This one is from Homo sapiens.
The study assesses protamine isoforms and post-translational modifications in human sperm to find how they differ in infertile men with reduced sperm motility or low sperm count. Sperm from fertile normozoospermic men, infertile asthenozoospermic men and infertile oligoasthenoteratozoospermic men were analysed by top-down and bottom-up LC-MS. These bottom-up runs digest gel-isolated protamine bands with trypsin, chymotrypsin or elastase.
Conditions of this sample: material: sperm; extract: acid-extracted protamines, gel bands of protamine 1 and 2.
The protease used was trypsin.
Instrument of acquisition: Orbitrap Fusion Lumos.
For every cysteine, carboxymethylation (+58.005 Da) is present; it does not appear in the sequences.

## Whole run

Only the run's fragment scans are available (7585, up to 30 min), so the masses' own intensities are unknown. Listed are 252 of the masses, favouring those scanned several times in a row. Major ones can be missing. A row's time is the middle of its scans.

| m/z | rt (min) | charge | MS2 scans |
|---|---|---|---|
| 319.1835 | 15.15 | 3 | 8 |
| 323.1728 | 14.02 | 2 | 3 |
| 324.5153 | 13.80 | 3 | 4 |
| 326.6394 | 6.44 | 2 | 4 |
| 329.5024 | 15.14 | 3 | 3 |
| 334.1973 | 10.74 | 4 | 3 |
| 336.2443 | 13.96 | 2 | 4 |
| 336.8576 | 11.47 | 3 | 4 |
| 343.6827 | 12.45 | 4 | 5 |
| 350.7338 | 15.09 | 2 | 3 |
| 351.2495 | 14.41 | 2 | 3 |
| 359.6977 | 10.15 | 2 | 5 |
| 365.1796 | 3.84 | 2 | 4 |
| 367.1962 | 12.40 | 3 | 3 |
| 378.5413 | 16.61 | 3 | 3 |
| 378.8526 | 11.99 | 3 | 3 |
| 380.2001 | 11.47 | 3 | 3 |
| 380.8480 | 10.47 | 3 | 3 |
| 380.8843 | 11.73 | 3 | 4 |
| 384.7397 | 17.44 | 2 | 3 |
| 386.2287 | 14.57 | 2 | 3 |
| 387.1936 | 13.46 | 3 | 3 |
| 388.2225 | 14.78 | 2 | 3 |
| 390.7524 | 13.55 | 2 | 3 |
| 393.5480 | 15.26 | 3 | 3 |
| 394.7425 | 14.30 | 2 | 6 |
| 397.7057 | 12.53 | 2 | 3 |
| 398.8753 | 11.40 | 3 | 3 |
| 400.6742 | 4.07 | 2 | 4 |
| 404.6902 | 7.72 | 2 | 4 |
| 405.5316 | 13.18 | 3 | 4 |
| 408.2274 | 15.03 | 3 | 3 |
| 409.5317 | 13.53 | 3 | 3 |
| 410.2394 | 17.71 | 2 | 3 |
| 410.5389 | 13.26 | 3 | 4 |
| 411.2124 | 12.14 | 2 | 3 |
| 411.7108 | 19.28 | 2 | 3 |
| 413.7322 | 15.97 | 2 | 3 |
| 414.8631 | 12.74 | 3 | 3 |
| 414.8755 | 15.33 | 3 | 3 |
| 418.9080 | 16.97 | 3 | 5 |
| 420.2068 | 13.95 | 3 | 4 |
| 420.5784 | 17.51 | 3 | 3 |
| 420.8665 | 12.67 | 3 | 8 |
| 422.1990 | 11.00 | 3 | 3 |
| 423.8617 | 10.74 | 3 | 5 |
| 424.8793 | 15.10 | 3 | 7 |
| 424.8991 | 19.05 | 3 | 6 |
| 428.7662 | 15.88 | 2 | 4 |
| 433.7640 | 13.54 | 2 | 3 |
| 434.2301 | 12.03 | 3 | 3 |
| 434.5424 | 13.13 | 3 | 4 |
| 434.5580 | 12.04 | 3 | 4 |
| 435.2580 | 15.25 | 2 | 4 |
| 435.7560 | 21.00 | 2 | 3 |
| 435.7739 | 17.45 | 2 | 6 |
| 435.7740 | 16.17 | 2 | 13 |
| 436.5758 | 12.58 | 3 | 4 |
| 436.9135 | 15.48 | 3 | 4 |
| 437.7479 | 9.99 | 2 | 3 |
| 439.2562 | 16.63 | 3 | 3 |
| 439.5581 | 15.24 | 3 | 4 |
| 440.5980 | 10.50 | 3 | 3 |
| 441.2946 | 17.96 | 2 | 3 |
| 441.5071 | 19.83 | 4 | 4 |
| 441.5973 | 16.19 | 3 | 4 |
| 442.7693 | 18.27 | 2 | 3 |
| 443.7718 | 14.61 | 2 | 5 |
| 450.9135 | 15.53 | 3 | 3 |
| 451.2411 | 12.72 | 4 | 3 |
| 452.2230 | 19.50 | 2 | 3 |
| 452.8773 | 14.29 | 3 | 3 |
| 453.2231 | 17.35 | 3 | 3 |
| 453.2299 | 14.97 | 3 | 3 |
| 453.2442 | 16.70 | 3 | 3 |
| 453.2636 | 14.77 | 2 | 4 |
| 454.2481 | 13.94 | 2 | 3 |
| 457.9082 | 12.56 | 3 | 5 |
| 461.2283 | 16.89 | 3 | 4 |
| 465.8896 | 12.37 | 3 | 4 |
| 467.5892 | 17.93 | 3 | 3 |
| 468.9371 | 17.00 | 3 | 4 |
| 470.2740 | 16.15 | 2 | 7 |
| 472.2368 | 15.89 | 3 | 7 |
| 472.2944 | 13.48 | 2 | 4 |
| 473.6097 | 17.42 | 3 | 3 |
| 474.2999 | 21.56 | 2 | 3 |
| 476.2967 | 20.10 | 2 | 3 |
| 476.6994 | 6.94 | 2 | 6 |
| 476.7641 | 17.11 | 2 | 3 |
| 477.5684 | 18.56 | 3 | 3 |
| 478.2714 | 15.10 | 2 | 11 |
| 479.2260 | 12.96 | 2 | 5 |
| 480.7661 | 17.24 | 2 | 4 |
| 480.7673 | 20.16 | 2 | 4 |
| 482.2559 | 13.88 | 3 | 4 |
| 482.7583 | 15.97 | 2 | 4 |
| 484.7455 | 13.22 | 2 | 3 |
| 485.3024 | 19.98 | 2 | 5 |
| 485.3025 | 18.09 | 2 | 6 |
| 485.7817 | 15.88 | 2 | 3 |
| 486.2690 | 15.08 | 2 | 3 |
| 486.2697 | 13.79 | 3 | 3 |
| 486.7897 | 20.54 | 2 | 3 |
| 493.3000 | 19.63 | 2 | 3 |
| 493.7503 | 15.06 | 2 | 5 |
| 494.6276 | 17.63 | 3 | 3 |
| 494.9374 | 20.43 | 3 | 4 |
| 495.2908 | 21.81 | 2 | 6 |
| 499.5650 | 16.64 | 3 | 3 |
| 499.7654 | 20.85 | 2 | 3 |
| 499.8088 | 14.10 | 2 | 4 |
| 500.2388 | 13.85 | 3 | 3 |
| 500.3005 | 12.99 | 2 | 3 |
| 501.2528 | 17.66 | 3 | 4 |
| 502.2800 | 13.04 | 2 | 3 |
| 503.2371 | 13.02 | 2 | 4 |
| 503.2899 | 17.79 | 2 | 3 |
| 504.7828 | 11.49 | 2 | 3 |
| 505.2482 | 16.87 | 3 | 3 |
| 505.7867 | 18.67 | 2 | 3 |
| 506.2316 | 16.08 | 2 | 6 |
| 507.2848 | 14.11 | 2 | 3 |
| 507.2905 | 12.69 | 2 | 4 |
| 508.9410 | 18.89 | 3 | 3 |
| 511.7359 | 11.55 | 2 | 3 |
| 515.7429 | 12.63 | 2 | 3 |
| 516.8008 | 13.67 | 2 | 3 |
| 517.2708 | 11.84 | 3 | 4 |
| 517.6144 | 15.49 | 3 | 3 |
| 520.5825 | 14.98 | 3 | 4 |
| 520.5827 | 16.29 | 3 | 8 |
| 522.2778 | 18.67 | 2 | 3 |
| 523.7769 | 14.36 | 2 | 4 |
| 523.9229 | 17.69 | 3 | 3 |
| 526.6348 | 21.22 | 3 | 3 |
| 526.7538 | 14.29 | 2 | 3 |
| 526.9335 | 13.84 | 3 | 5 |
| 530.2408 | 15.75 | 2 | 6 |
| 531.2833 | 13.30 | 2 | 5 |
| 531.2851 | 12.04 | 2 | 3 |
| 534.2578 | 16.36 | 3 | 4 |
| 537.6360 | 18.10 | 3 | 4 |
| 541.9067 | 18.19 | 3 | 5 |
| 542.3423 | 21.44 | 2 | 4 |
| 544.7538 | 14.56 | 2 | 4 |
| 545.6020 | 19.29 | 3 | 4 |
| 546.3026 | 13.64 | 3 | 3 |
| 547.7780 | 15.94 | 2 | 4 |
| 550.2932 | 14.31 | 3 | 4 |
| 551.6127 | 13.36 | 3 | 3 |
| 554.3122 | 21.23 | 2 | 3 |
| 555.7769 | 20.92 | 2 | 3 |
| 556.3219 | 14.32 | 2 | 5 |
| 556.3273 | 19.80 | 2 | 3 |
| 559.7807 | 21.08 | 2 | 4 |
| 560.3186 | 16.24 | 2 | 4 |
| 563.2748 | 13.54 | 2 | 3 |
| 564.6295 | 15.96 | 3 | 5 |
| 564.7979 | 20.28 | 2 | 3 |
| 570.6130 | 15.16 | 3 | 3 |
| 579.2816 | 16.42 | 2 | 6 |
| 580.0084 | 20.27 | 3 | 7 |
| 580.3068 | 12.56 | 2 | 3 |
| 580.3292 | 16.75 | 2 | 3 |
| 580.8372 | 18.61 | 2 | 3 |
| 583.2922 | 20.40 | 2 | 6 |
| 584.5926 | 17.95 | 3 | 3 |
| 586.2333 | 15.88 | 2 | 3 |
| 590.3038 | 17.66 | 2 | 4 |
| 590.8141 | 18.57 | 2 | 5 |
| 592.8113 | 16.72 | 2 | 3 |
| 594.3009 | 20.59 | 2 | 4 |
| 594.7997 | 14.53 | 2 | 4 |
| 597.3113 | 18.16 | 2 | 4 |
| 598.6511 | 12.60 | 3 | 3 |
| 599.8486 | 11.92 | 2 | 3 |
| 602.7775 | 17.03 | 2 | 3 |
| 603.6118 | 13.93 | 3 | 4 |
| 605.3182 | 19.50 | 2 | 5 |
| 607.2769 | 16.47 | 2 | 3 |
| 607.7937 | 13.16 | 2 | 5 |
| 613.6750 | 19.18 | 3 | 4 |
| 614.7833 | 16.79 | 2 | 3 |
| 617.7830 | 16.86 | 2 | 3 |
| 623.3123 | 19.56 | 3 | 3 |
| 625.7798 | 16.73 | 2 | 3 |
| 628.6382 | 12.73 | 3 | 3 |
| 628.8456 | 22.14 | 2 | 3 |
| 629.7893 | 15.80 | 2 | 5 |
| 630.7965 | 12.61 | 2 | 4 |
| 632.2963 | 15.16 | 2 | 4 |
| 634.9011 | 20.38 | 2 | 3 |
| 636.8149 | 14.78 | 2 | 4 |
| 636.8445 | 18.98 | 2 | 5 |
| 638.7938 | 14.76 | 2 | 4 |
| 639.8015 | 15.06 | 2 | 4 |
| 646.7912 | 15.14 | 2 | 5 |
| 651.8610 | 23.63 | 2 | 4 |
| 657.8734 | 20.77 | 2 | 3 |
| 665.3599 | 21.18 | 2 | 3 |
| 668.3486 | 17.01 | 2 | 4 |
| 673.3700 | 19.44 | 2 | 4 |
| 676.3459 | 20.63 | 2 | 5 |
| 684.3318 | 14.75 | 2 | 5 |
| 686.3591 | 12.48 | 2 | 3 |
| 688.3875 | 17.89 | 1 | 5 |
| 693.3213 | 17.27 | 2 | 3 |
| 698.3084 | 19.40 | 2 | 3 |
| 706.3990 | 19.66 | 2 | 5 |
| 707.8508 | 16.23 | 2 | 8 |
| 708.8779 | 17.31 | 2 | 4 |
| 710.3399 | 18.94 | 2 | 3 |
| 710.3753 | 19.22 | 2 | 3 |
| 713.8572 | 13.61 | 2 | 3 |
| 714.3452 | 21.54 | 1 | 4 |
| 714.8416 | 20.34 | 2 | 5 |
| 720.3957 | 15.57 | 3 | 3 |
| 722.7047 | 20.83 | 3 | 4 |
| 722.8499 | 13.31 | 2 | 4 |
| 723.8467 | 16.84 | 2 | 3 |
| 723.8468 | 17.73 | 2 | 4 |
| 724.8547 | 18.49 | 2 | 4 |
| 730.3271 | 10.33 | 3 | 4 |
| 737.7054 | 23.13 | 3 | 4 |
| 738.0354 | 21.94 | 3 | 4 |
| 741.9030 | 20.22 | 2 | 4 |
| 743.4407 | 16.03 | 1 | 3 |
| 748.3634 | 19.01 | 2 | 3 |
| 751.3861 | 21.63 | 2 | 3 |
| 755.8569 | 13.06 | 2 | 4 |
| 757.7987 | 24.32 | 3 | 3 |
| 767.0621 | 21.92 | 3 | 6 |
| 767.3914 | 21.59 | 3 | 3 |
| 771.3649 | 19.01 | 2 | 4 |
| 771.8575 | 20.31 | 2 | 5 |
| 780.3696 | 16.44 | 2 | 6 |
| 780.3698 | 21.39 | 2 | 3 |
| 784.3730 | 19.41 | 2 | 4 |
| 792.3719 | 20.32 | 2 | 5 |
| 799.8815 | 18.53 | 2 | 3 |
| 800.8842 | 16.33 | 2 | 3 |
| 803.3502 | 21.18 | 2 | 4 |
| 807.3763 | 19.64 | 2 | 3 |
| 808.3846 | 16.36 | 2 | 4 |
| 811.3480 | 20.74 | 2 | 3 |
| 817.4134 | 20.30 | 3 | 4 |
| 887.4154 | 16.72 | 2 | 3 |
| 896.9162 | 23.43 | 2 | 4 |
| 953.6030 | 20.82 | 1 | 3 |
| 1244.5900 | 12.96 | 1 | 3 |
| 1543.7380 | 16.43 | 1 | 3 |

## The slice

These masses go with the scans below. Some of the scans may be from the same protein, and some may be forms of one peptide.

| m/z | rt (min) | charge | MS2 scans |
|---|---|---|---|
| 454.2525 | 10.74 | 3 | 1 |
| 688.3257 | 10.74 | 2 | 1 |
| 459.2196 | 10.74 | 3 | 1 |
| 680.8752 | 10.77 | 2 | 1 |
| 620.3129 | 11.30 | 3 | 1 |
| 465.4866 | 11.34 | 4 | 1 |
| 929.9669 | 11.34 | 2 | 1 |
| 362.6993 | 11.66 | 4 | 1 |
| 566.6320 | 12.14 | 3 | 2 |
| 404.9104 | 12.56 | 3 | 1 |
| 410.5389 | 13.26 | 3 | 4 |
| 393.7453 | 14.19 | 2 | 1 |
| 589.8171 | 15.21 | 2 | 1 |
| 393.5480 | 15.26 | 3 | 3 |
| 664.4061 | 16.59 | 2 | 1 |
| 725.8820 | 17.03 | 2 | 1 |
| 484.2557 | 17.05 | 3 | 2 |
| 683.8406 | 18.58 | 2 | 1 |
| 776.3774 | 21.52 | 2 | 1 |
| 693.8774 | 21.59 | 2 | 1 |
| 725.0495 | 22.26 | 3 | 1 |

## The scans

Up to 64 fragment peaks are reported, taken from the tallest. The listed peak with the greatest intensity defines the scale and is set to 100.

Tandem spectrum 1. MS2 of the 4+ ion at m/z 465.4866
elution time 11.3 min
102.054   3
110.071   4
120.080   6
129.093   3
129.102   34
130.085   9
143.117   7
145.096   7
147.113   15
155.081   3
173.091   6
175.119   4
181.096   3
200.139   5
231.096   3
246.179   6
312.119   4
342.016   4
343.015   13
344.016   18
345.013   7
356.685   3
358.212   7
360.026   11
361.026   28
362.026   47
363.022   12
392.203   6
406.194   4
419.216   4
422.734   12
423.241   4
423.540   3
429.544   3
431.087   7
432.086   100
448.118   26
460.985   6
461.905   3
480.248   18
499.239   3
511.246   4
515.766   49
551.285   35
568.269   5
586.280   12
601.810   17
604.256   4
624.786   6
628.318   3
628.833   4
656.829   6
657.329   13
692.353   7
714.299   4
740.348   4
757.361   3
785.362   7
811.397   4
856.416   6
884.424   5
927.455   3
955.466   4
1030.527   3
Possible sequences:
  AKEEAGATAADEGRGQAVK - 99%
From: Testis-specific H1 histone (H1-7, Q75WM6)
Assigned peaks: 102.054 -> Imm-E; 129.102 -> y1-H2O; 130.085 -> y1-NH3; 147.113 -> y1; 200.139 -> b2; 246.179 -> y2; 358.212 -> y7^2; 422.734 -> y8^2; 460.985 -> prec-H2O^4; 480.248 -> y9^2; 499.239 -> b11-H2O^2; 511.246 -> b5-H2O; 515.766 -> y10^2; 551.285 -> y11^2; 568.269 -> b6-H2O; 586.280 -> b6; 601.810 -> y12^2; 628.318 -> y13-H2O^2; 656.829 -> y14-H2O^2; 692.353 -> y15-H2O^2; 740.348 -> b8-H2O; 757.361 -> y16-NH3^2; 811.397 -> b9-H2O; 1030.527 -> y10

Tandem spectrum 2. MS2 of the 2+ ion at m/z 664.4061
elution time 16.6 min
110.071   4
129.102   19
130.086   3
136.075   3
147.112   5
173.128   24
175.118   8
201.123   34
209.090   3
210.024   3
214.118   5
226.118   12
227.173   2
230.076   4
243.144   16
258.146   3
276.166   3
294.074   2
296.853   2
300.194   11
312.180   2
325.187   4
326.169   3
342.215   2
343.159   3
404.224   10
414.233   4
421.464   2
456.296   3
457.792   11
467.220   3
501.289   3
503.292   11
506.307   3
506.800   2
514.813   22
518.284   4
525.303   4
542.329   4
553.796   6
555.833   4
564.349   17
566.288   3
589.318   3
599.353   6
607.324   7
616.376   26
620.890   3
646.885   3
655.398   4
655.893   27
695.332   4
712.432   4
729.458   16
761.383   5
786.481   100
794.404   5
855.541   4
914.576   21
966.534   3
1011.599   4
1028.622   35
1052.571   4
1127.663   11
Possible sequences:
  SLVNKGILVQTR - 99%
From: Histone H1t (H1-6, P22492)
Assigned peaks: 173.128 -> a2; 175.118 -> y1; 201.123 -> b2; 214.118 -> internal VN; 227.173 -> internal IL; 243.144 -> internal NK; 276.166 -> y2; 300.194 -> b3; 342.215 -> internal VNK; 404.224 -> y3; 414.233 -> b4; 457.792 -> y8^2; 503.292 -> y4; 514.813 -> y9^2; 525.303 -> b5-NH3; 542.329 -> b5; 555.833 -> y10-NH3^2; 564.349 -> y10^2; 599.353 -> b6; 616.376 -> y5; 620.890 -> y11^2; 655.398 -> prec-H2O^2; 655.893 -> prec-NH3^2; 712.432 -> b7; 729.458 -> y6; 786.481 -> y7; 914.576 -> y8; 1011.599 -> y9-NH3; 1028.622 -> y9

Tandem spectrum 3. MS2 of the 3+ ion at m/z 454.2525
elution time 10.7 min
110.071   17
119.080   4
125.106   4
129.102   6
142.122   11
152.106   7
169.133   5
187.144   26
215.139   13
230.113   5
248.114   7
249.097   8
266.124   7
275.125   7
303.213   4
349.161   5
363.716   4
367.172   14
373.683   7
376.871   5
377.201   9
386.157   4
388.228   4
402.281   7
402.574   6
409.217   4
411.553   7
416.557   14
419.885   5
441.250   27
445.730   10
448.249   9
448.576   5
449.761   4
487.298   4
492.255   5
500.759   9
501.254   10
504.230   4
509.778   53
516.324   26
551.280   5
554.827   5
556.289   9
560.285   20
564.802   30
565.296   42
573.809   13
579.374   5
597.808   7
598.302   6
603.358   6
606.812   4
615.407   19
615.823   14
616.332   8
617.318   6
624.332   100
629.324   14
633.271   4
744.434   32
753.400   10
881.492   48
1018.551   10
Possible sequences:
  LTQHHEVNVRK - 99%
From: Histone H1t (H1-6, P22492)
Assigned peaks: 110.071 -> Imm-H; 129.102 -> y1-H2O; 187.144 -> a2; 215.139 -> b2; 230.113 -> internal TQ; 266.124 -> internal QH; 275.125 -> internal HH; 303.213 -> y2; 349.161 -> internal TQH-H2O; 363.716 -> y6-H2O^2; 367.172 -> internal TQH; 373.683 -> b6^2; 402.281 -> y3; 416.557 -> y10^3; 441.250 -> y7^2; 448.249 -> prec-H2O^3; 448.576 -> prec-NH3^3; 504.230 -> internal TQHH; 509.778 -> y8^2; 516.324 -> y4; 564.802 -> y9-H2O^2; 565.296 -> y9-NH3^2; 573.809 -> y9^2; 615.823 -> y10-NH3^2; 617.318 -> b5; 624.332 -> y10^2; 744.434 -> y6; 881.492 -> y7; 1018.551 -> y8

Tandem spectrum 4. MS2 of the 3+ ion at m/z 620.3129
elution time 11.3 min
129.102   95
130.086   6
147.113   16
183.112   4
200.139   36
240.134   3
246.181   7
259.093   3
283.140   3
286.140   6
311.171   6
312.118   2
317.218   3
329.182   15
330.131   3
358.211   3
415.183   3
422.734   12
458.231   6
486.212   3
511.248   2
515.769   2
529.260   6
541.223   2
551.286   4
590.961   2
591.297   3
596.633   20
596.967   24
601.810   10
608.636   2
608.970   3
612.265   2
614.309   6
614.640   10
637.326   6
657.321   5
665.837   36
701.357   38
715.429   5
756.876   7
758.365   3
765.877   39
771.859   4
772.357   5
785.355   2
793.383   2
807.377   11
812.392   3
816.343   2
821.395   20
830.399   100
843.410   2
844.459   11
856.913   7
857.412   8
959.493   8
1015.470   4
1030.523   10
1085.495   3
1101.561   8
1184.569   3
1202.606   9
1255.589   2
The same neutral mass as scan 1, at another charge and at about the same time. The peaks in common include that scan's y1, y2, y7^2, y8^2, y10, y10^2, y11^2 and y12^2.
Possible sequences:
  AKEEAGATAADEGRGQAVK - 99%
From: Testis-specific H1 histone (H1-7, Q75WM6)
Assigned peaks: 129.102 -> y1-H2O; 130.086 -> y1-NH3; 147.113 -> y1; 183.112 -> b2-NH3; 200.139 -> b2; 246.181 -> y2; 259.093 -> internal EE; 311.171 -> b3-H2O; 312.118 -> internal EEA-H2O; 317.218 -> y3; 329.182 -> b3; 330.131 -> internal EEA; 358.211 -> y7^2; 422.734 -> y8^2; 511.248 -> b5-H2O; 515.769 -> y10^2; 529.260 -> b5; 551.286 -> y11^2; 596.633 -> y18^3; 596.967 -> y18^3 iso1; 601.810 -> y12^2; 614.309 -> prec-H2O^3; 614.640 -> prec-NH3^3; 637.326 -> y13^2; 657.321 -> b7; 665.837 -> y14^2; 701.357 -> y15^2; 756.876 -> y16-H2O^2; 758.365 -> b8; 765.877 -> y16^2; 771.859 -> b16^2; 772.357 -> b16^2 iso1; 807.377 -> b17^2; 821.395 -> y17-H2O^2; 830.399 -> y17^2; 844.459 -> y8; 856.913 -> b18^2; 857.412 -> b18^2 iso1; 959.493 -> y9; 1015.470 -> b11; 1030.523 -> y10; 1101.561 -> y11; 1202.606 -> y12

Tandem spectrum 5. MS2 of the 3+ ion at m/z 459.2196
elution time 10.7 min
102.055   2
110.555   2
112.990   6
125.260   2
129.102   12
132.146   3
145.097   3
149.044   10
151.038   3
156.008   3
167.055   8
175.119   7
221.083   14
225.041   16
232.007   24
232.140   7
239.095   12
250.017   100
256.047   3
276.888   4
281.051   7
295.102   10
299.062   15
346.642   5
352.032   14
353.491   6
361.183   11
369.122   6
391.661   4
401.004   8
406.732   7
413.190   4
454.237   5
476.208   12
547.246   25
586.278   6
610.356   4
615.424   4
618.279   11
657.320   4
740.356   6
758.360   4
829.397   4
Against scan 4, the neutral mass is about 483.28 Da lighter. Shared peaks include that scan's b7 and b8. Shifted by that mass: scan 4's y8 to 361.183 (y3 here), y9 to 476.208 (y4 here), y10 to 547.246 (y5 here), y11 to 618.279 (y6 here).
Possible sequences:
  AKEEAGATAADEGR - 99%
From: Testis-specific H1 histone (H1-7, Q75WM6)
Assigned peaks: 102.055 -> Imm-E; 175.119 -> y1; 232.140 -> y2; 361.183 -> y3; 476.208 -> y4; 547.246 -> y5; 586.278 -> b6; 618.279 -> y6; 657.320 -> b7; 740.356 -> b8-H2O; 758.360 -> b8; 829.397 -> b9

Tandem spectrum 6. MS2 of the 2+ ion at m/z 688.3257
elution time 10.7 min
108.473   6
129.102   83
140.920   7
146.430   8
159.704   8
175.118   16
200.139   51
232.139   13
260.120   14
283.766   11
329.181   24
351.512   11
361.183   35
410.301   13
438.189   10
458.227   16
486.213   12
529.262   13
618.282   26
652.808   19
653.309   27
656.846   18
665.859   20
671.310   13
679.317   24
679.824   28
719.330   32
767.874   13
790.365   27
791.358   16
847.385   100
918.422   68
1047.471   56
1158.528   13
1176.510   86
Same neutral mass as scan 5, at another charge and at about the same time. Recurring here: scan 5's y1, y2, y3 and y6.
Possible sequences:
  AKEEAGATAADEGR - 99%
From: Testis-specific H1 histone (H1-7, Q75WM6)
Assigned peaks: 175.118 -> y1; 200.139 -> b2; 232.139 -> y2; 329.181 -> b3; 361.183 -> y3; 458.227 -> b4; 529.262 -> b5; 618.282 -> y6; 652.808 -> y13^2; 653.309 -> y13^2 iso1; 679.317 -> prec-H2O^2; 679.824 -> prec-NH3^2; 719.330 -> y7; 790.365 -> y8; 847.385 -> y9; 918.422 -> y10; 1047.471 -> y11; 1176.510 -> y12

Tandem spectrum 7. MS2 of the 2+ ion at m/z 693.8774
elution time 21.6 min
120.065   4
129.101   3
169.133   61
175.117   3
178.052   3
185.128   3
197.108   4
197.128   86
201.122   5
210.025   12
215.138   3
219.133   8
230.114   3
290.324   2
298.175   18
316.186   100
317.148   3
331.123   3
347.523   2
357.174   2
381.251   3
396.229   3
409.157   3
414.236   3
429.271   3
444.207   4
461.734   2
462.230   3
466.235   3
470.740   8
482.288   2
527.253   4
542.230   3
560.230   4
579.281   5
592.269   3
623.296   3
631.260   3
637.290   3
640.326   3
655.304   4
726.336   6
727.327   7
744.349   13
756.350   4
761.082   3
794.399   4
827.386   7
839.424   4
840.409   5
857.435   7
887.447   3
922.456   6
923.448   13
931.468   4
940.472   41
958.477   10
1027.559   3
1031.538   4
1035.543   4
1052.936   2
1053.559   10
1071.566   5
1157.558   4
Possible sequences:
  LATQSNEITIPVT - 99%
From: Heat shock protein beta-1 (HSPB1, P04792)
Assigned peaks: 120.065 -> y1; 169.133 -> internal PV-CO; 185.128 -> b2; 197.128 -> internal PV; 201.122 -> y2-H2O; 215.138 -> internal IT; 219.133 -> y2; 230.114 -> internal TQ; 298.175 -> y3-H2O; 316.186 -> y3; 331.123 -> internal SNE; 357.174 -> internal NEI; 396.229 -> b4-H2O; 414.236 -> b4; 429.271 -> y4; 444.207 -> internal SNEI; 726.336 -> b7-H2O; 727.327 -> b7-NH3; 744.349 -> b7; 839.424 -> b8-H2O; 840.409 -> b8-NH3; 857.435 -> b8; 940.472 -> b9-H2O; 958.477 -> b9; 1053.559 -> b10-H2O; 1071.566 -> b10

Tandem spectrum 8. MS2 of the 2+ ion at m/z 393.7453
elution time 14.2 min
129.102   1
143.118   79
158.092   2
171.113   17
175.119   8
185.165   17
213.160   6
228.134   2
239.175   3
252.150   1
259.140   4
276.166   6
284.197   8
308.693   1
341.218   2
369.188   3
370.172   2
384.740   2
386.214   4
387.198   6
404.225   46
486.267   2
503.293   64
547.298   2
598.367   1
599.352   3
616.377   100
Compared with scan 2, this peptide measures about 541.32 Da lighter. The peaks in common include that scan's y1, y2, y3, y4 and y5. Moved by the same mass: scan 2's b7 to 171.113 (b2 here).
Possible sequences:
  GILVQTR - 95%
From: Histone H1t (H1-6, P22492)
Assigned peaks: 143.118 -> a2; 158.092 -> y1-NH3; 171.113 -> b2; 175.119 -> y1; 185.165 -> internal LV-CO; 213.160 -> internal LV; 228.134 -> internal VQ; 252.150 -> y4^2; 259.140 -> y2-NH3; 276.166 -> y2; 284.197 -> b3; 308.693 -> y5^2; 341.218 -> internal LVQ; 384.740 -> prec-H2O^2; 386.214 -> y3-H2O; 387.198 -> y3-NH3; 404.225 -> y3; 486.267 -> y4-NH3; 503.293 -> y4; 598.367 -> y5-H2O; 599.352 -> y5-NH3; 616.377 -> y5

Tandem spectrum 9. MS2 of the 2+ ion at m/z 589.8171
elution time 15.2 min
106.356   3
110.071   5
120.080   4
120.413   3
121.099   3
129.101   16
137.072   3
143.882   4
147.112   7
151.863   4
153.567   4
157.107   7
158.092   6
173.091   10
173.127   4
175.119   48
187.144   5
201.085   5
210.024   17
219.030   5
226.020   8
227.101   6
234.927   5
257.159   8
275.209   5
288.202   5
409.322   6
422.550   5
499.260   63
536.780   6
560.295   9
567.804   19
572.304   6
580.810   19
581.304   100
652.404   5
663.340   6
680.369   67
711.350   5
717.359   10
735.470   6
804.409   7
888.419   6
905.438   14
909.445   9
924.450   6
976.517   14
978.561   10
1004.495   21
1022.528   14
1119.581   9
Possible sequences:
  RLNDFASTVR - 99%
From: Cytochrome c oxidase subunit 5A, mitochondrial (COX5A, P20674)
Assigned peaks: 120.080 -> Imm-F; 157.107 -> y1-H2O; 158.092 -> y1-NH3; 175.119 -> y1; 257.159 -> y2-NH3; 499.260 -> b4; 580.810 -> prec-H2O^2; 581.304 -> prec-NH3^2; 663.340 -> y6-NH3; 680.369 -> y6; 717.359 -> b6; 804.409 -> b7; 888.419 -> b8-NH3; 905.438 -> b8; 909.445 -> y8; 1022.528 -> y9

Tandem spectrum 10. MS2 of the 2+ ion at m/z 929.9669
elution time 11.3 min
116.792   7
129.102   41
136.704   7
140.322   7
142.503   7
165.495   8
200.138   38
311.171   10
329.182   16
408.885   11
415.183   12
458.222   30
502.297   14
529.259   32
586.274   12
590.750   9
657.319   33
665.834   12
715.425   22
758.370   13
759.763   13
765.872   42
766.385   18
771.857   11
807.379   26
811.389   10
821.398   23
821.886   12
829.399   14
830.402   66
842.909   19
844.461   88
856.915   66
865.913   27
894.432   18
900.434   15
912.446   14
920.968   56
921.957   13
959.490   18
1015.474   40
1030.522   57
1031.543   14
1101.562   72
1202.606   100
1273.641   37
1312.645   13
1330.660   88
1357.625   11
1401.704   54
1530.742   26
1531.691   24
Same neutral mass as scan 1, in a different charge state and at about the same time. Shared peaks include that scan's b2, b6 and y10.
Possible sequences:
  AKEEAGATAADEGRGQAVK - 99%
From: Testis-specific H1 histone (H1-7, Q75WM6)
Assigned peaks: 129.102 -> y1-H2O; 200.138 -> b2; 311.171 -> b3-H2O; 329.182 -> b3; 458.222 -> b4; 502.297 -> y5; 529.259 -> b5; 586.274 -> b6; 657.319 -> b7; 665.834 -> y14^2; 715.425 -> y7; 758.370 -> b8; 765.872 -> y16^2; 771.857 -> b16^2; 807.379 -> b17^2; 811.389 -> b9-H2O; 821.398 -> y17-H2O^2; 821.886 -> y17-NH3^2; 829.399 -> b9; 830.402 -> y17^2; 844.461 -> y8; 856.915 -> b18^2; 894.432 -> y18^2; 900.434 -> b10; 920.968 -> prec-H2O^2; 959.490 -> y9; 1015.474 -> b11; 1030.522 -> y10; 1101.562 -> y11; 1202.606 -> y12; 1273.641 -> y13; 1312.645 -> y14-H2O; 1330.660 -> y14; 1357.625 -> b14; 1401.704 -> y15; 1530.742 -> y16

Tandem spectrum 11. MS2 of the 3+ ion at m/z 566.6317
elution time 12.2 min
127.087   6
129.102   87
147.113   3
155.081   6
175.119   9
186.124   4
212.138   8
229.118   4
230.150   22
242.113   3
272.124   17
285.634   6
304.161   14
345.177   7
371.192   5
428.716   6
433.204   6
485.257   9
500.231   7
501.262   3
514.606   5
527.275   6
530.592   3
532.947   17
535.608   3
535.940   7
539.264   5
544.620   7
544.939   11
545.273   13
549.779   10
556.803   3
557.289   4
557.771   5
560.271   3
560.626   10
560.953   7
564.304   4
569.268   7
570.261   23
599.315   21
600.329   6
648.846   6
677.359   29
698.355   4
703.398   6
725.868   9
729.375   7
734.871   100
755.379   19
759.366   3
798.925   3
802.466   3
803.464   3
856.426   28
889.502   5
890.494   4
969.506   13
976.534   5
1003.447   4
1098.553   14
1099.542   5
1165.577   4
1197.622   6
Possible sequences:
  TKDGVVEITGKHEER - 99%
From: Heat shock protein beta-1 (HSPB1, P04792)
Assigned peaks: 175.119 -> y1; 186.124 -> internal GK; 212.138 -> b2-H2O; 229.118 -> internal VE; 230.150 -> b2; 272.124 -> internal DGV; 285.634 -> y4^2; 304.161 -> y2; 345.177 -> b3; 371.192 -> internal DGVV; 428.716 -> y7^2; 433.204 -> y3; 485.257 -> y8^2; 501.262 -> b5; 532.947 -> y14^3; 549.779 -> y9^2; 560.626 -> prec-H2O^3; 560.953 -> prec-NH3^3; 570.261 -> y4; 599.315 -> y10^2; 600.329 -> b6; 648.846 -> y11^2; 677.359 -> y12^2; 698.355 -> y5; 725.868 -> y13-H2O^2; 729.375 -> b7; 734.871 -> y13^2; 755.379 -> y6; 798.925 -> y14^2; 856.426 -> y7; 969.506 -> y8; 1098.553 -> y9; 1197.622 -> y10

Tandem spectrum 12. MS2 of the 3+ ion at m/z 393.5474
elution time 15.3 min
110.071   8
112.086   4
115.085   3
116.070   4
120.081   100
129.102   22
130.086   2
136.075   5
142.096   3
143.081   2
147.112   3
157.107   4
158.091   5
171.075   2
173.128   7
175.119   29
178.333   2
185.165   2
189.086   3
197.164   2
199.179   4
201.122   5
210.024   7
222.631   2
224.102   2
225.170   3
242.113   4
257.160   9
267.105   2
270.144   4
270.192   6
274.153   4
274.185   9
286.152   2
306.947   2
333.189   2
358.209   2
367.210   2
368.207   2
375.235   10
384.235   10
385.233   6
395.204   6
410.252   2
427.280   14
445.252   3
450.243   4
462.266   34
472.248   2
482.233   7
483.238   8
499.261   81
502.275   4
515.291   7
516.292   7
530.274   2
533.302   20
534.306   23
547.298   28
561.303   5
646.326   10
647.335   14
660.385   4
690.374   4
Possible sequences:
  RLNDFASTVR - 99%
From: Cytochrome c oxidase subunit 5A, mitochondrial (COX5A, P20674)
Assigned peaks: 112.086 -> Imm-R-NH3; 120.081 -> Imm-F; 157.107 -> y1-H2O; 158.091 -> y1-NH3; 171.075 -> internal ST-H2O; 173.128 -> internal TV-CO; 175.119 -> y1; 189.086 -> internal ST; 201.122 -> internal TV; 222.631 -> y4-H2O^2; 257.160 -> y2-NH3; 270.192 -> b2; 274.185 -> y2; 358.209 -> y3-NH3; 367.210 -> b3-NH3; 375.235 -> y3; 384.235 -> b3; 462.266 -> y4; 482.233 -> b4-NH3; 499.261 -> b4; 515.291 -> y5-H2O; 533.302 -> y5; 646.326 -> b5

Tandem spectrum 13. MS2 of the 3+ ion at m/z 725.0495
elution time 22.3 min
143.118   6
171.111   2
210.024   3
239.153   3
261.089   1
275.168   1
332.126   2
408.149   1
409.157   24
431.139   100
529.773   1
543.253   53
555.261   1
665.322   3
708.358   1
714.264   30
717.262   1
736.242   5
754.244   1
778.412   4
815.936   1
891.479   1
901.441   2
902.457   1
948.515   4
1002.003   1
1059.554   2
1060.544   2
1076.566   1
Possible sequences:
  AVCVLKGDGPVQGIINFEQK - 90%
From: Superoxide dismutase [Cu-Zn] (SOD1, P00441)
Assigned peaks: 143.118 -> a2; 171.111 -> b2; 275.168 -> y2; 332.126 -> b3; 529.773 -> y9-H2O^2; 665.322 -> y5; 778.412 -> y6; 891.479 -> y7; 901.441 -> b9; 948.515 -> y8; 1002.003 -> y18^2; 1059.554 -> y9-NH3; 1076.566 -> y9

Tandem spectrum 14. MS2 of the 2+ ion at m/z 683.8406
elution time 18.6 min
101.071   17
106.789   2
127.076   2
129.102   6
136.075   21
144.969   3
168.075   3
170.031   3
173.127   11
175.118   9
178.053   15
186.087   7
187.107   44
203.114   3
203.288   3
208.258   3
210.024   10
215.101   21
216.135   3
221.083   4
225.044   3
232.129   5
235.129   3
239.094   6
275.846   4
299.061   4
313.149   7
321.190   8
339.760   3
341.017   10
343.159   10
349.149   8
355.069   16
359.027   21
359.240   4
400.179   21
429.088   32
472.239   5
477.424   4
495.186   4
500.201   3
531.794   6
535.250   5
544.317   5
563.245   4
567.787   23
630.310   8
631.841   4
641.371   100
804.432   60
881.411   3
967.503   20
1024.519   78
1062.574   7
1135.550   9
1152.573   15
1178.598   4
Possible sequences:
  DVQGYYPGQLAR - 99%
From: Protein SPMIP3 (SPMIP3, Q5SVJ3)
Assigned peaks: 101.071 -> Imm-Q; 136.075 -> Imm-Y; 175.118 -> y1; 186.087 -> internal QG; 187.107 -> a2; 215.101 -> b2; 321.190 -> y6^2; 343.159 -> b3; 349.149 -> internal QGY; 359.240 -> y3; 400.179 -> b4; 535.250 -> a5; 544.317 -> y5; 563.245 -> b5; 641.371 -> y6; 804.432 -> y7; 967.503 -> y8; 1024.519 -> y9; 1135.550 -> y10-NH3; 1152.573 -> y10

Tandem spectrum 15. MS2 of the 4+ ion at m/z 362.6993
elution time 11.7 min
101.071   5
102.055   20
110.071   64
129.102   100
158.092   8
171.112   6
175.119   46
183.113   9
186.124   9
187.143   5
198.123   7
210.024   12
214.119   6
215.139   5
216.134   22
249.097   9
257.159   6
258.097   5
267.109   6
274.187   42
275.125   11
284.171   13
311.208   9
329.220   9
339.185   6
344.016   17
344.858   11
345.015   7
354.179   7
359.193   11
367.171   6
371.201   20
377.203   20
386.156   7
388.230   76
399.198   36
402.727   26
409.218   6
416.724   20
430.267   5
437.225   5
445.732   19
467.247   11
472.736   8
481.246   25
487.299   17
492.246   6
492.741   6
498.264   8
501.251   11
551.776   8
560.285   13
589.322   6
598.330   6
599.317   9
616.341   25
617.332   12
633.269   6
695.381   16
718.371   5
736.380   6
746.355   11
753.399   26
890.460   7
Possible sequences:
  SKLTQHHEVNVR - 98%
From: Histone H1t (H1-6, P22492)
Assigned peaks: 101.071 -> Imm-Q; 102.055 -> Imm-E; 110.071 -> Imm-H; 158.092 -> y1-NH3; 175.119 -> y1; 186.124 -> internal VN-CO; 187.143 -> internal LT-CO; 198.123 -> b2-H2O; 214.119 -> internal VN; 215.139 -> internal LT; 216.134 -> b2; 249.097 -> internal HE-H2O; 257.159 -> y2-NH3; 267.109 -> internal HE; 274.187 -> y2; 275.125 -> internal HH; 311.208 -> b3-H2O; 329.220 -> b3; 367.171 -> internal TQH; 371.201 -> y3-NH3; 377.203 -> y6^2; 388.230 -> y3; 416.724 -> b7^2; 430.267 -> b4; 445.732 -> y7^2; 472.736 -> b8-NH3^2; 481.246 -> b8^2; 487.299 -> y4; 501.251 -> y8-NH3^2; 551.776 -> y9-NH3^2; 560.285 -> y9^2; 598.330 -> y5-H2O; 599.317 -> y5-NH3; 616.341 -> y5; 695.381 -> b6; 753.399 -> y6; 890.460 -> y7

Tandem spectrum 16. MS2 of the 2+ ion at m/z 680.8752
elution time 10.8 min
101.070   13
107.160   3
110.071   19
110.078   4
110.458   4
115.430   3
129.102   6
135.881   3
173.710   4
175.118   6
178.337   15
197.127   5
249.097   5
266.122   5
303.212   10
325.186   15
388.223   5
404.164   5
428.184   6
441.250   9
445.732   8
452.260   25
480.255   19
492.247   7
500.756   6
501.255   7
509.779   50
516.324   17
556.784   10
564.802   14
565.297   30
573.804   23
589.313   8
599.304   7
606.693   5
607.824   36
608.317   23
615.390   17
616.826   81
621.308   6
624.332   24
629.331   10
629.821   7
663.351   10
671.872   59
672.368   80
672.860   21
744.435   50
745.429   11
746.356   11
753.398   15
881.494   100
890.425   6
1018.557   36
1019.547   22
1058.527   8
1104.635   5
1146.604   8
The same neutral mass as scan 3, in a different charge state and at about the same time. Shared peaks include that scan's y4, y6, y7, y7^2, y8, y8^2, y9^2 and y10^2.
Possible sequences:
  LTQHHEVNVRK - 99%
From: Histone H1t (H1-6, P22492)
Assigned peaks: 101.070 -> Imm-Q; 110.071 -> Imm-H; 129.102 -> y1-H2O; 197.127 -> b2-H2O; 266.122 -> internal QH; 303.212 -> y2; 325.186 -> b3-H2O; 404.164 -> internal HHE; 441.250 -> y7^2; 452.260 -> a4; 480.255 -> b4; 509.779 -> y8^2; 516.324 -> y4; 564.802 -> y9-H2O^2; 565.297 -> y9-NH3^2; 573.804 -> y9^2; 599.304 -> b5-H2O; 607.824 -> b10^2; 615.390 -> y5; 624.332 -> y10^2; 671.872 -> prec-H2O^2; 672.368 -> prec-NH3^2; 744.435 -> y6; 746.356 -> b6; 881.494 -> y7; 1018.557 -> y8; 1058.527 -> b9; 1146.604 -> y9

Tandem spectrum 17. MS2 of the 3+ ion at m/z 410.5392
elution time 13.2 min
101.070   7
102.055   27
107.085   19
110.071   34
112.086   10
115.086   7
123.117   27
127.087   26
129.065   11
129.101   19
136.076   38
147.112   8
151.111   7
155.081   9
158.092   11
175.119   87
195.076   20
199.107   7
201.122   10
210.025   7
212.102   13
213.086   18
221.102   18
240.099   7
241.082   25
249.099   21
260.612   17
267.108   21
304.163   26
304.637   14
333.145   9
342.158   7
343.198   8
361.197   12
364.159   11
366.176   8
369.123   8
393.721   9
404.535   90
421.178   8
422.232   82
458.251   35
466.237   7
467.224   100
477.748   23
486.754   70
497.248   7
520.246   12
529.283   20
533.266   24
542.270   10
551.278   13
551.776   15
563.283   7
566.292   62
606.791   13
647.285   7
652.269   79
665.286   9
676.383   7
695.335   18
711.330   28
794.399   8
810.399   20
Possible sequences:
  QEEGTRAPWR - 99%
From: Testis-specific H1 histone (H1-7, Q75WM6)
Assigned peaks: 101.070 -> a1; 102.055 -> Imm-E; 112.086 -> Imm-R-NH3; 158.092 -> y1-NH3; 175.119 -> y1; 240.099 -> b2-H2O; 241.082 -> b2-NH3; 342.158 -> b6-H2O^2; 343.198 -> y5^2; 361.197 -> y2; 393.721 -> y6^2; 404.535 -> prec-H2O^3; 422.232 -> y7^2; 458.251 -> y3; 477.748 -> y8-H2O^2; 486.754 -> y8^2; 529.283 -> y4; 542.270 -> y9-H2O^2; 551.278 -> y9^2; 551.776 -> y9^2 iso1

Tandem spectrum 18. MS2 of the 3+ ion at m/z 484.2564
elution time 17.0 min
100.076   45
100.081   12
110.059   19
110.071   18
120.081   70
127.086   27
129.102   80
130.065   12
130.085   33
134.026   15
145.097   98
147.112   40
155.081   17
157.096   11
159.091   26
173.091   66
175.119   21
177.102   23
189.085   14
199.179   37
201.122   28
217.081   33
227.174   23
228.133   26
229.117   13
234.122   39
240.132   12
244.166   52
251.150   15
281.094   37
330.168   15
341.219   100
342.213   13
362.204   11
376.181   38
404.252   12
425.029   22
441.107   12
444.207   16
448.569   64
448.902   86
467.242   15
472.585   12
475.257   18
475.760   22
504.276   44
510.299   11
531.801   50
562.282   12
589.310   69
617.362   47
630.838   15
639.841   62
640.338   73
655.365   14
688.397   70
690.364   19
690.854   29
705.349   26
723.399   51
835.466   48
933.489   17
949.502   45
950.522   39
Possible sequences:
  ATTDLNFALKNDK - 99%
From: Equatorin (EQTN, Q9NQ60)
Assigned peaks: 120.081 -> Imm-F; 129.102 -> y1-H2O; 130.085 -> y1-NH3; 145.097 -> a2; 147.112 -> y1; 155.081 -> b2-H2O; 173.091 -> b2; 330.168 -> internal TDL; 376.181 -> y3; 444.207 -> internal TDLN; 475.257 -> y8^2; 504.276 -> y4; 531.801 -> y9^2; 589.310 -> y10^2; 617.362 -> y5; 630.838 -> y11-H2O^2; 639.841 -> y11^2; 640.338 -> y11^2 iso1; 688.397 -> y6; 690.364 -> y12^2; 835.466 -> y7; 949.502 -> y8

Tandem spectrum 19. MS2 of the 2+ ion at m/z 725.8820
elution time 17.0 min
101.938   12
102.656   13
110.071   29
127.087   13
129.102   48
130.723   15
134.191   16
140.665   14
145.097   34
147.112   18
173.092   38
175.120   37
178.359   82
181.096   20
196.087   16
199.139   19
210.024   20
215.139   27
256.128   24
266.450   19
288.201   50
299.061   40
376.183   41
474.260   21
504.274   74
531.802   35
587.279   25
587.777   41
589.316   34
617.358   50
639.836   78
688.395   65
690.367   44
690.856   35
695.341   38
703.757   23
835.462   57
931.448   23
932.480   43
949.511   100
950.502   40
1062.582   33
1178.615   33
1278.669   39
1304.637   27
Same neutral mass as scan 18, in a different charge state and at about the same time. Recurring here: that scan's y5, y6, y7, y8, y9^2, y10^2, y11^2 and y12^2.
Possible sequences:
  ATTDLNFALKNDK - 99%
From: Equatorin (EQTN, Q9NQ60)
Assigned peaks: 129.102 -> y1-H2O; 145.097 -> a2; 147.112 -> y1; 173.092 -> b2; 256.128 -> b3-H2O; 376.183 -> y3; 504.274 -> y4; 531.802 -> y9^2; 589.316 -> y10^2; 617.358 -> y5; 639.836 -> y11^2; 688.395 -> y6; 690.367 -> y12^2; 835.462 -> y7; 932.480 -> y8-NH3; 949.511 -> y8; 1062.582 -> y9; 1278.669 -> y11; 1304.637 -> b12

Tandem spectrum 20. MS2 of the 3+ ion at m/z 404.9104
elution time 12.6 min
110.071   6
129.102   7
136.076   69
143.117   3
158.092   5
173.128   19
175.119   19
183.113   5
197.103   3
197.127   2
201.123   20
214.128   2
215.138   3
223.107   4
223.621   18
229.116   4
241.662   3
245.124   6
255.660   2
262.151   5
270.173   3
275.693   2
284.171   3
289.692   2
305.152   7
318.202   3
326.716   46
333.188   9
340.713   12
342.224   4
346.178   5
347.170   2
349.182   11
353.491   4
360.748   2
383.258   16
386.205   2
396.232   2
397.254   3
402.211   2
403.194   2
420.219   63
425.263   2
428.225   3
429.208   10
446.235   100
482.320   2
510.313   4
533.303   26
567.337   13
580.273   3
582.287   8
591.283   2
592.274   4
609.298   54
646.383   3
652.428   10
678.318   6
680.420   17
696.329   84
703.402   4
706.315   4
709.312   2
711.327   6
Possible sequences:
  GRKPAGLISASR - 99%
From: Histone H1t (H1-6, P22492)
Assigned peaks: 158.092 -> y1-NH3; 175.119 -> y1; 197.103 -> b2-NH3; 214.128 -> b2; 245.124 -> y2-NH3; 255.660 -> b5^2; 262.151 -> y2; 284.171 -> b6^2; 333.188 -> y3; 340.713 -> b7^2; 342.224 -> b3; 397.254 -> b8^2; 402.211 -> y4-H2O; 403.194 -> y4-NH3; 420.219 -> y4; 482.320 -> a5; 510.313 -> b5; 533.303 -> y5; 567.337 -> b6; 646.383 -> y6; 652.428 -> a7; 680.420 -> b7; 703.402 -> y7

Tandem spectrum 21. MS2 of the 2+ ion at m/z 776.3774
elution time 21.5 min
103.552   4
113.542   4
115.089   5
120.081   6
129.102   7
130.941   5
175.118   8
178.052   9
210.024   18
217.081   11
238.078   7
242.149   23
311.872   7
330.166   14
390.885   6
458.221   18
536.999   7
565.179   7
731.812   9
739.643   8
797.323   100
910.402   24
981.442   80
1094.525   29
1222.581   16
Possible sequences:
  TDIQIALPSGCYGR - 99%
From: Deoxyuridine 5'-triphosphate nucleotidohydrolase, mitochondrial (DUT, P33316)
Assigned peaks: 175.118 -> y1; 217.081 -> b2; 242.149 -> internal IQ; 330.166 -> b3; 458.221 -> b4; 797.323 -> y7; 910.402 -> y8; 981.442 -> y9; 1094.525 -> y10; 1222.581 -> y11

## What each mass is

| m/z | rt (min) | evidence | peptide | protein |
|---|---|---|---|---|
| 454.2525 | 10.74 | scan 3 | LTQHHEVNVRK | H1-6 |
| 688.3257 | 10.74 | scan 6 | AKEEAGATAADEGR | H1-7 |
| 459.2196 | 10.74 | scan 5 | AKEEAGATAADEGR | H1-7 |
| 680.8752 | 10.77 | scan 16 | LTQHHEVNVRK | H1-6 |
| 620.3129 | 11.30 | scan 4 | AKEEAGATAADEGRGQAVK | H1-7 |
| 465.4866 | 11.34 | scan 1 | AKEEAGATAADEGRGQAVK | H1-7 |
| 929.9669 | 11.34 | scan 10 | AKEEAGATAADEGRGQAVK | H1-7 |
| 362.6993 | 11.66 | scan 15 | SKLTQHHEVNVR | H1-6 |
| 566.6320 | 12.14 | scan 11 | TKDGVVEITGKHEER | HSPB1 |
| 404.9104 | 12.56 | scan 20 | GRKPAGLISASR | H1-6 |
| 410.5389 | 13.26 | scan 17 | QEEGTRAPWR | H1-7 |
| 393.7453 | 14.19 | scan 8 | GILVQTR | H1-6 |
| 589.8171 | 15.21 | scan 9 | RLNDFASTVR | COX5A |
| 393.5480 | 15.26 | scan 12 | RLNDFASTVR | COX5A |
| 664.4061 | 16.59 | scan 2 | SLVNKGILVQTR | H1-6 |
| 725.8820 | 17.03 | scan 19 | ATTDLNFALKNDK | EQTN |
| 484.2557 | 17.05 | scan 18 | ATTDLNFALKNDK | EQTN |
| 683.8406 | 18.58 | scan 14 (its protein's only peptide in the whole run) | DVQGYYPGQLAR | SPMIP3 (rests on one peptide) |
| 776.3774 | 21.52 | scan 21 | TDIQIALPSGCYGR | DUT |
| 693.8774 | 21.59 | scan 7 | LATQSNEITIPVT | HSPB1 |
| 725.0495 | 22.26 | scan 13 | AVCVLKGDGPVQGIINFEQK | SOD1 |

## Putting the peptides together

- Scans 1, 4, 5, 6, 10 and 17: 3 peptides of Testis-specific H1 histone (H1-7, Q75WM6). These scans cover residues 137-146 and 204-222 of its 255 residues.
- Scans 2, 3, 8, 15, 16 and 20: 5 peptides of Histone H1t (H1-6, P22492). These scans cover residues 26-37, 90-101 and 190-202 of its 207 residues.
- Scans 7 and 11: 2 peptides of Heat shock protein beta-1 (HSPB1, P04792). These scans cover residues 113-127 and 172-184 of its 205 residues.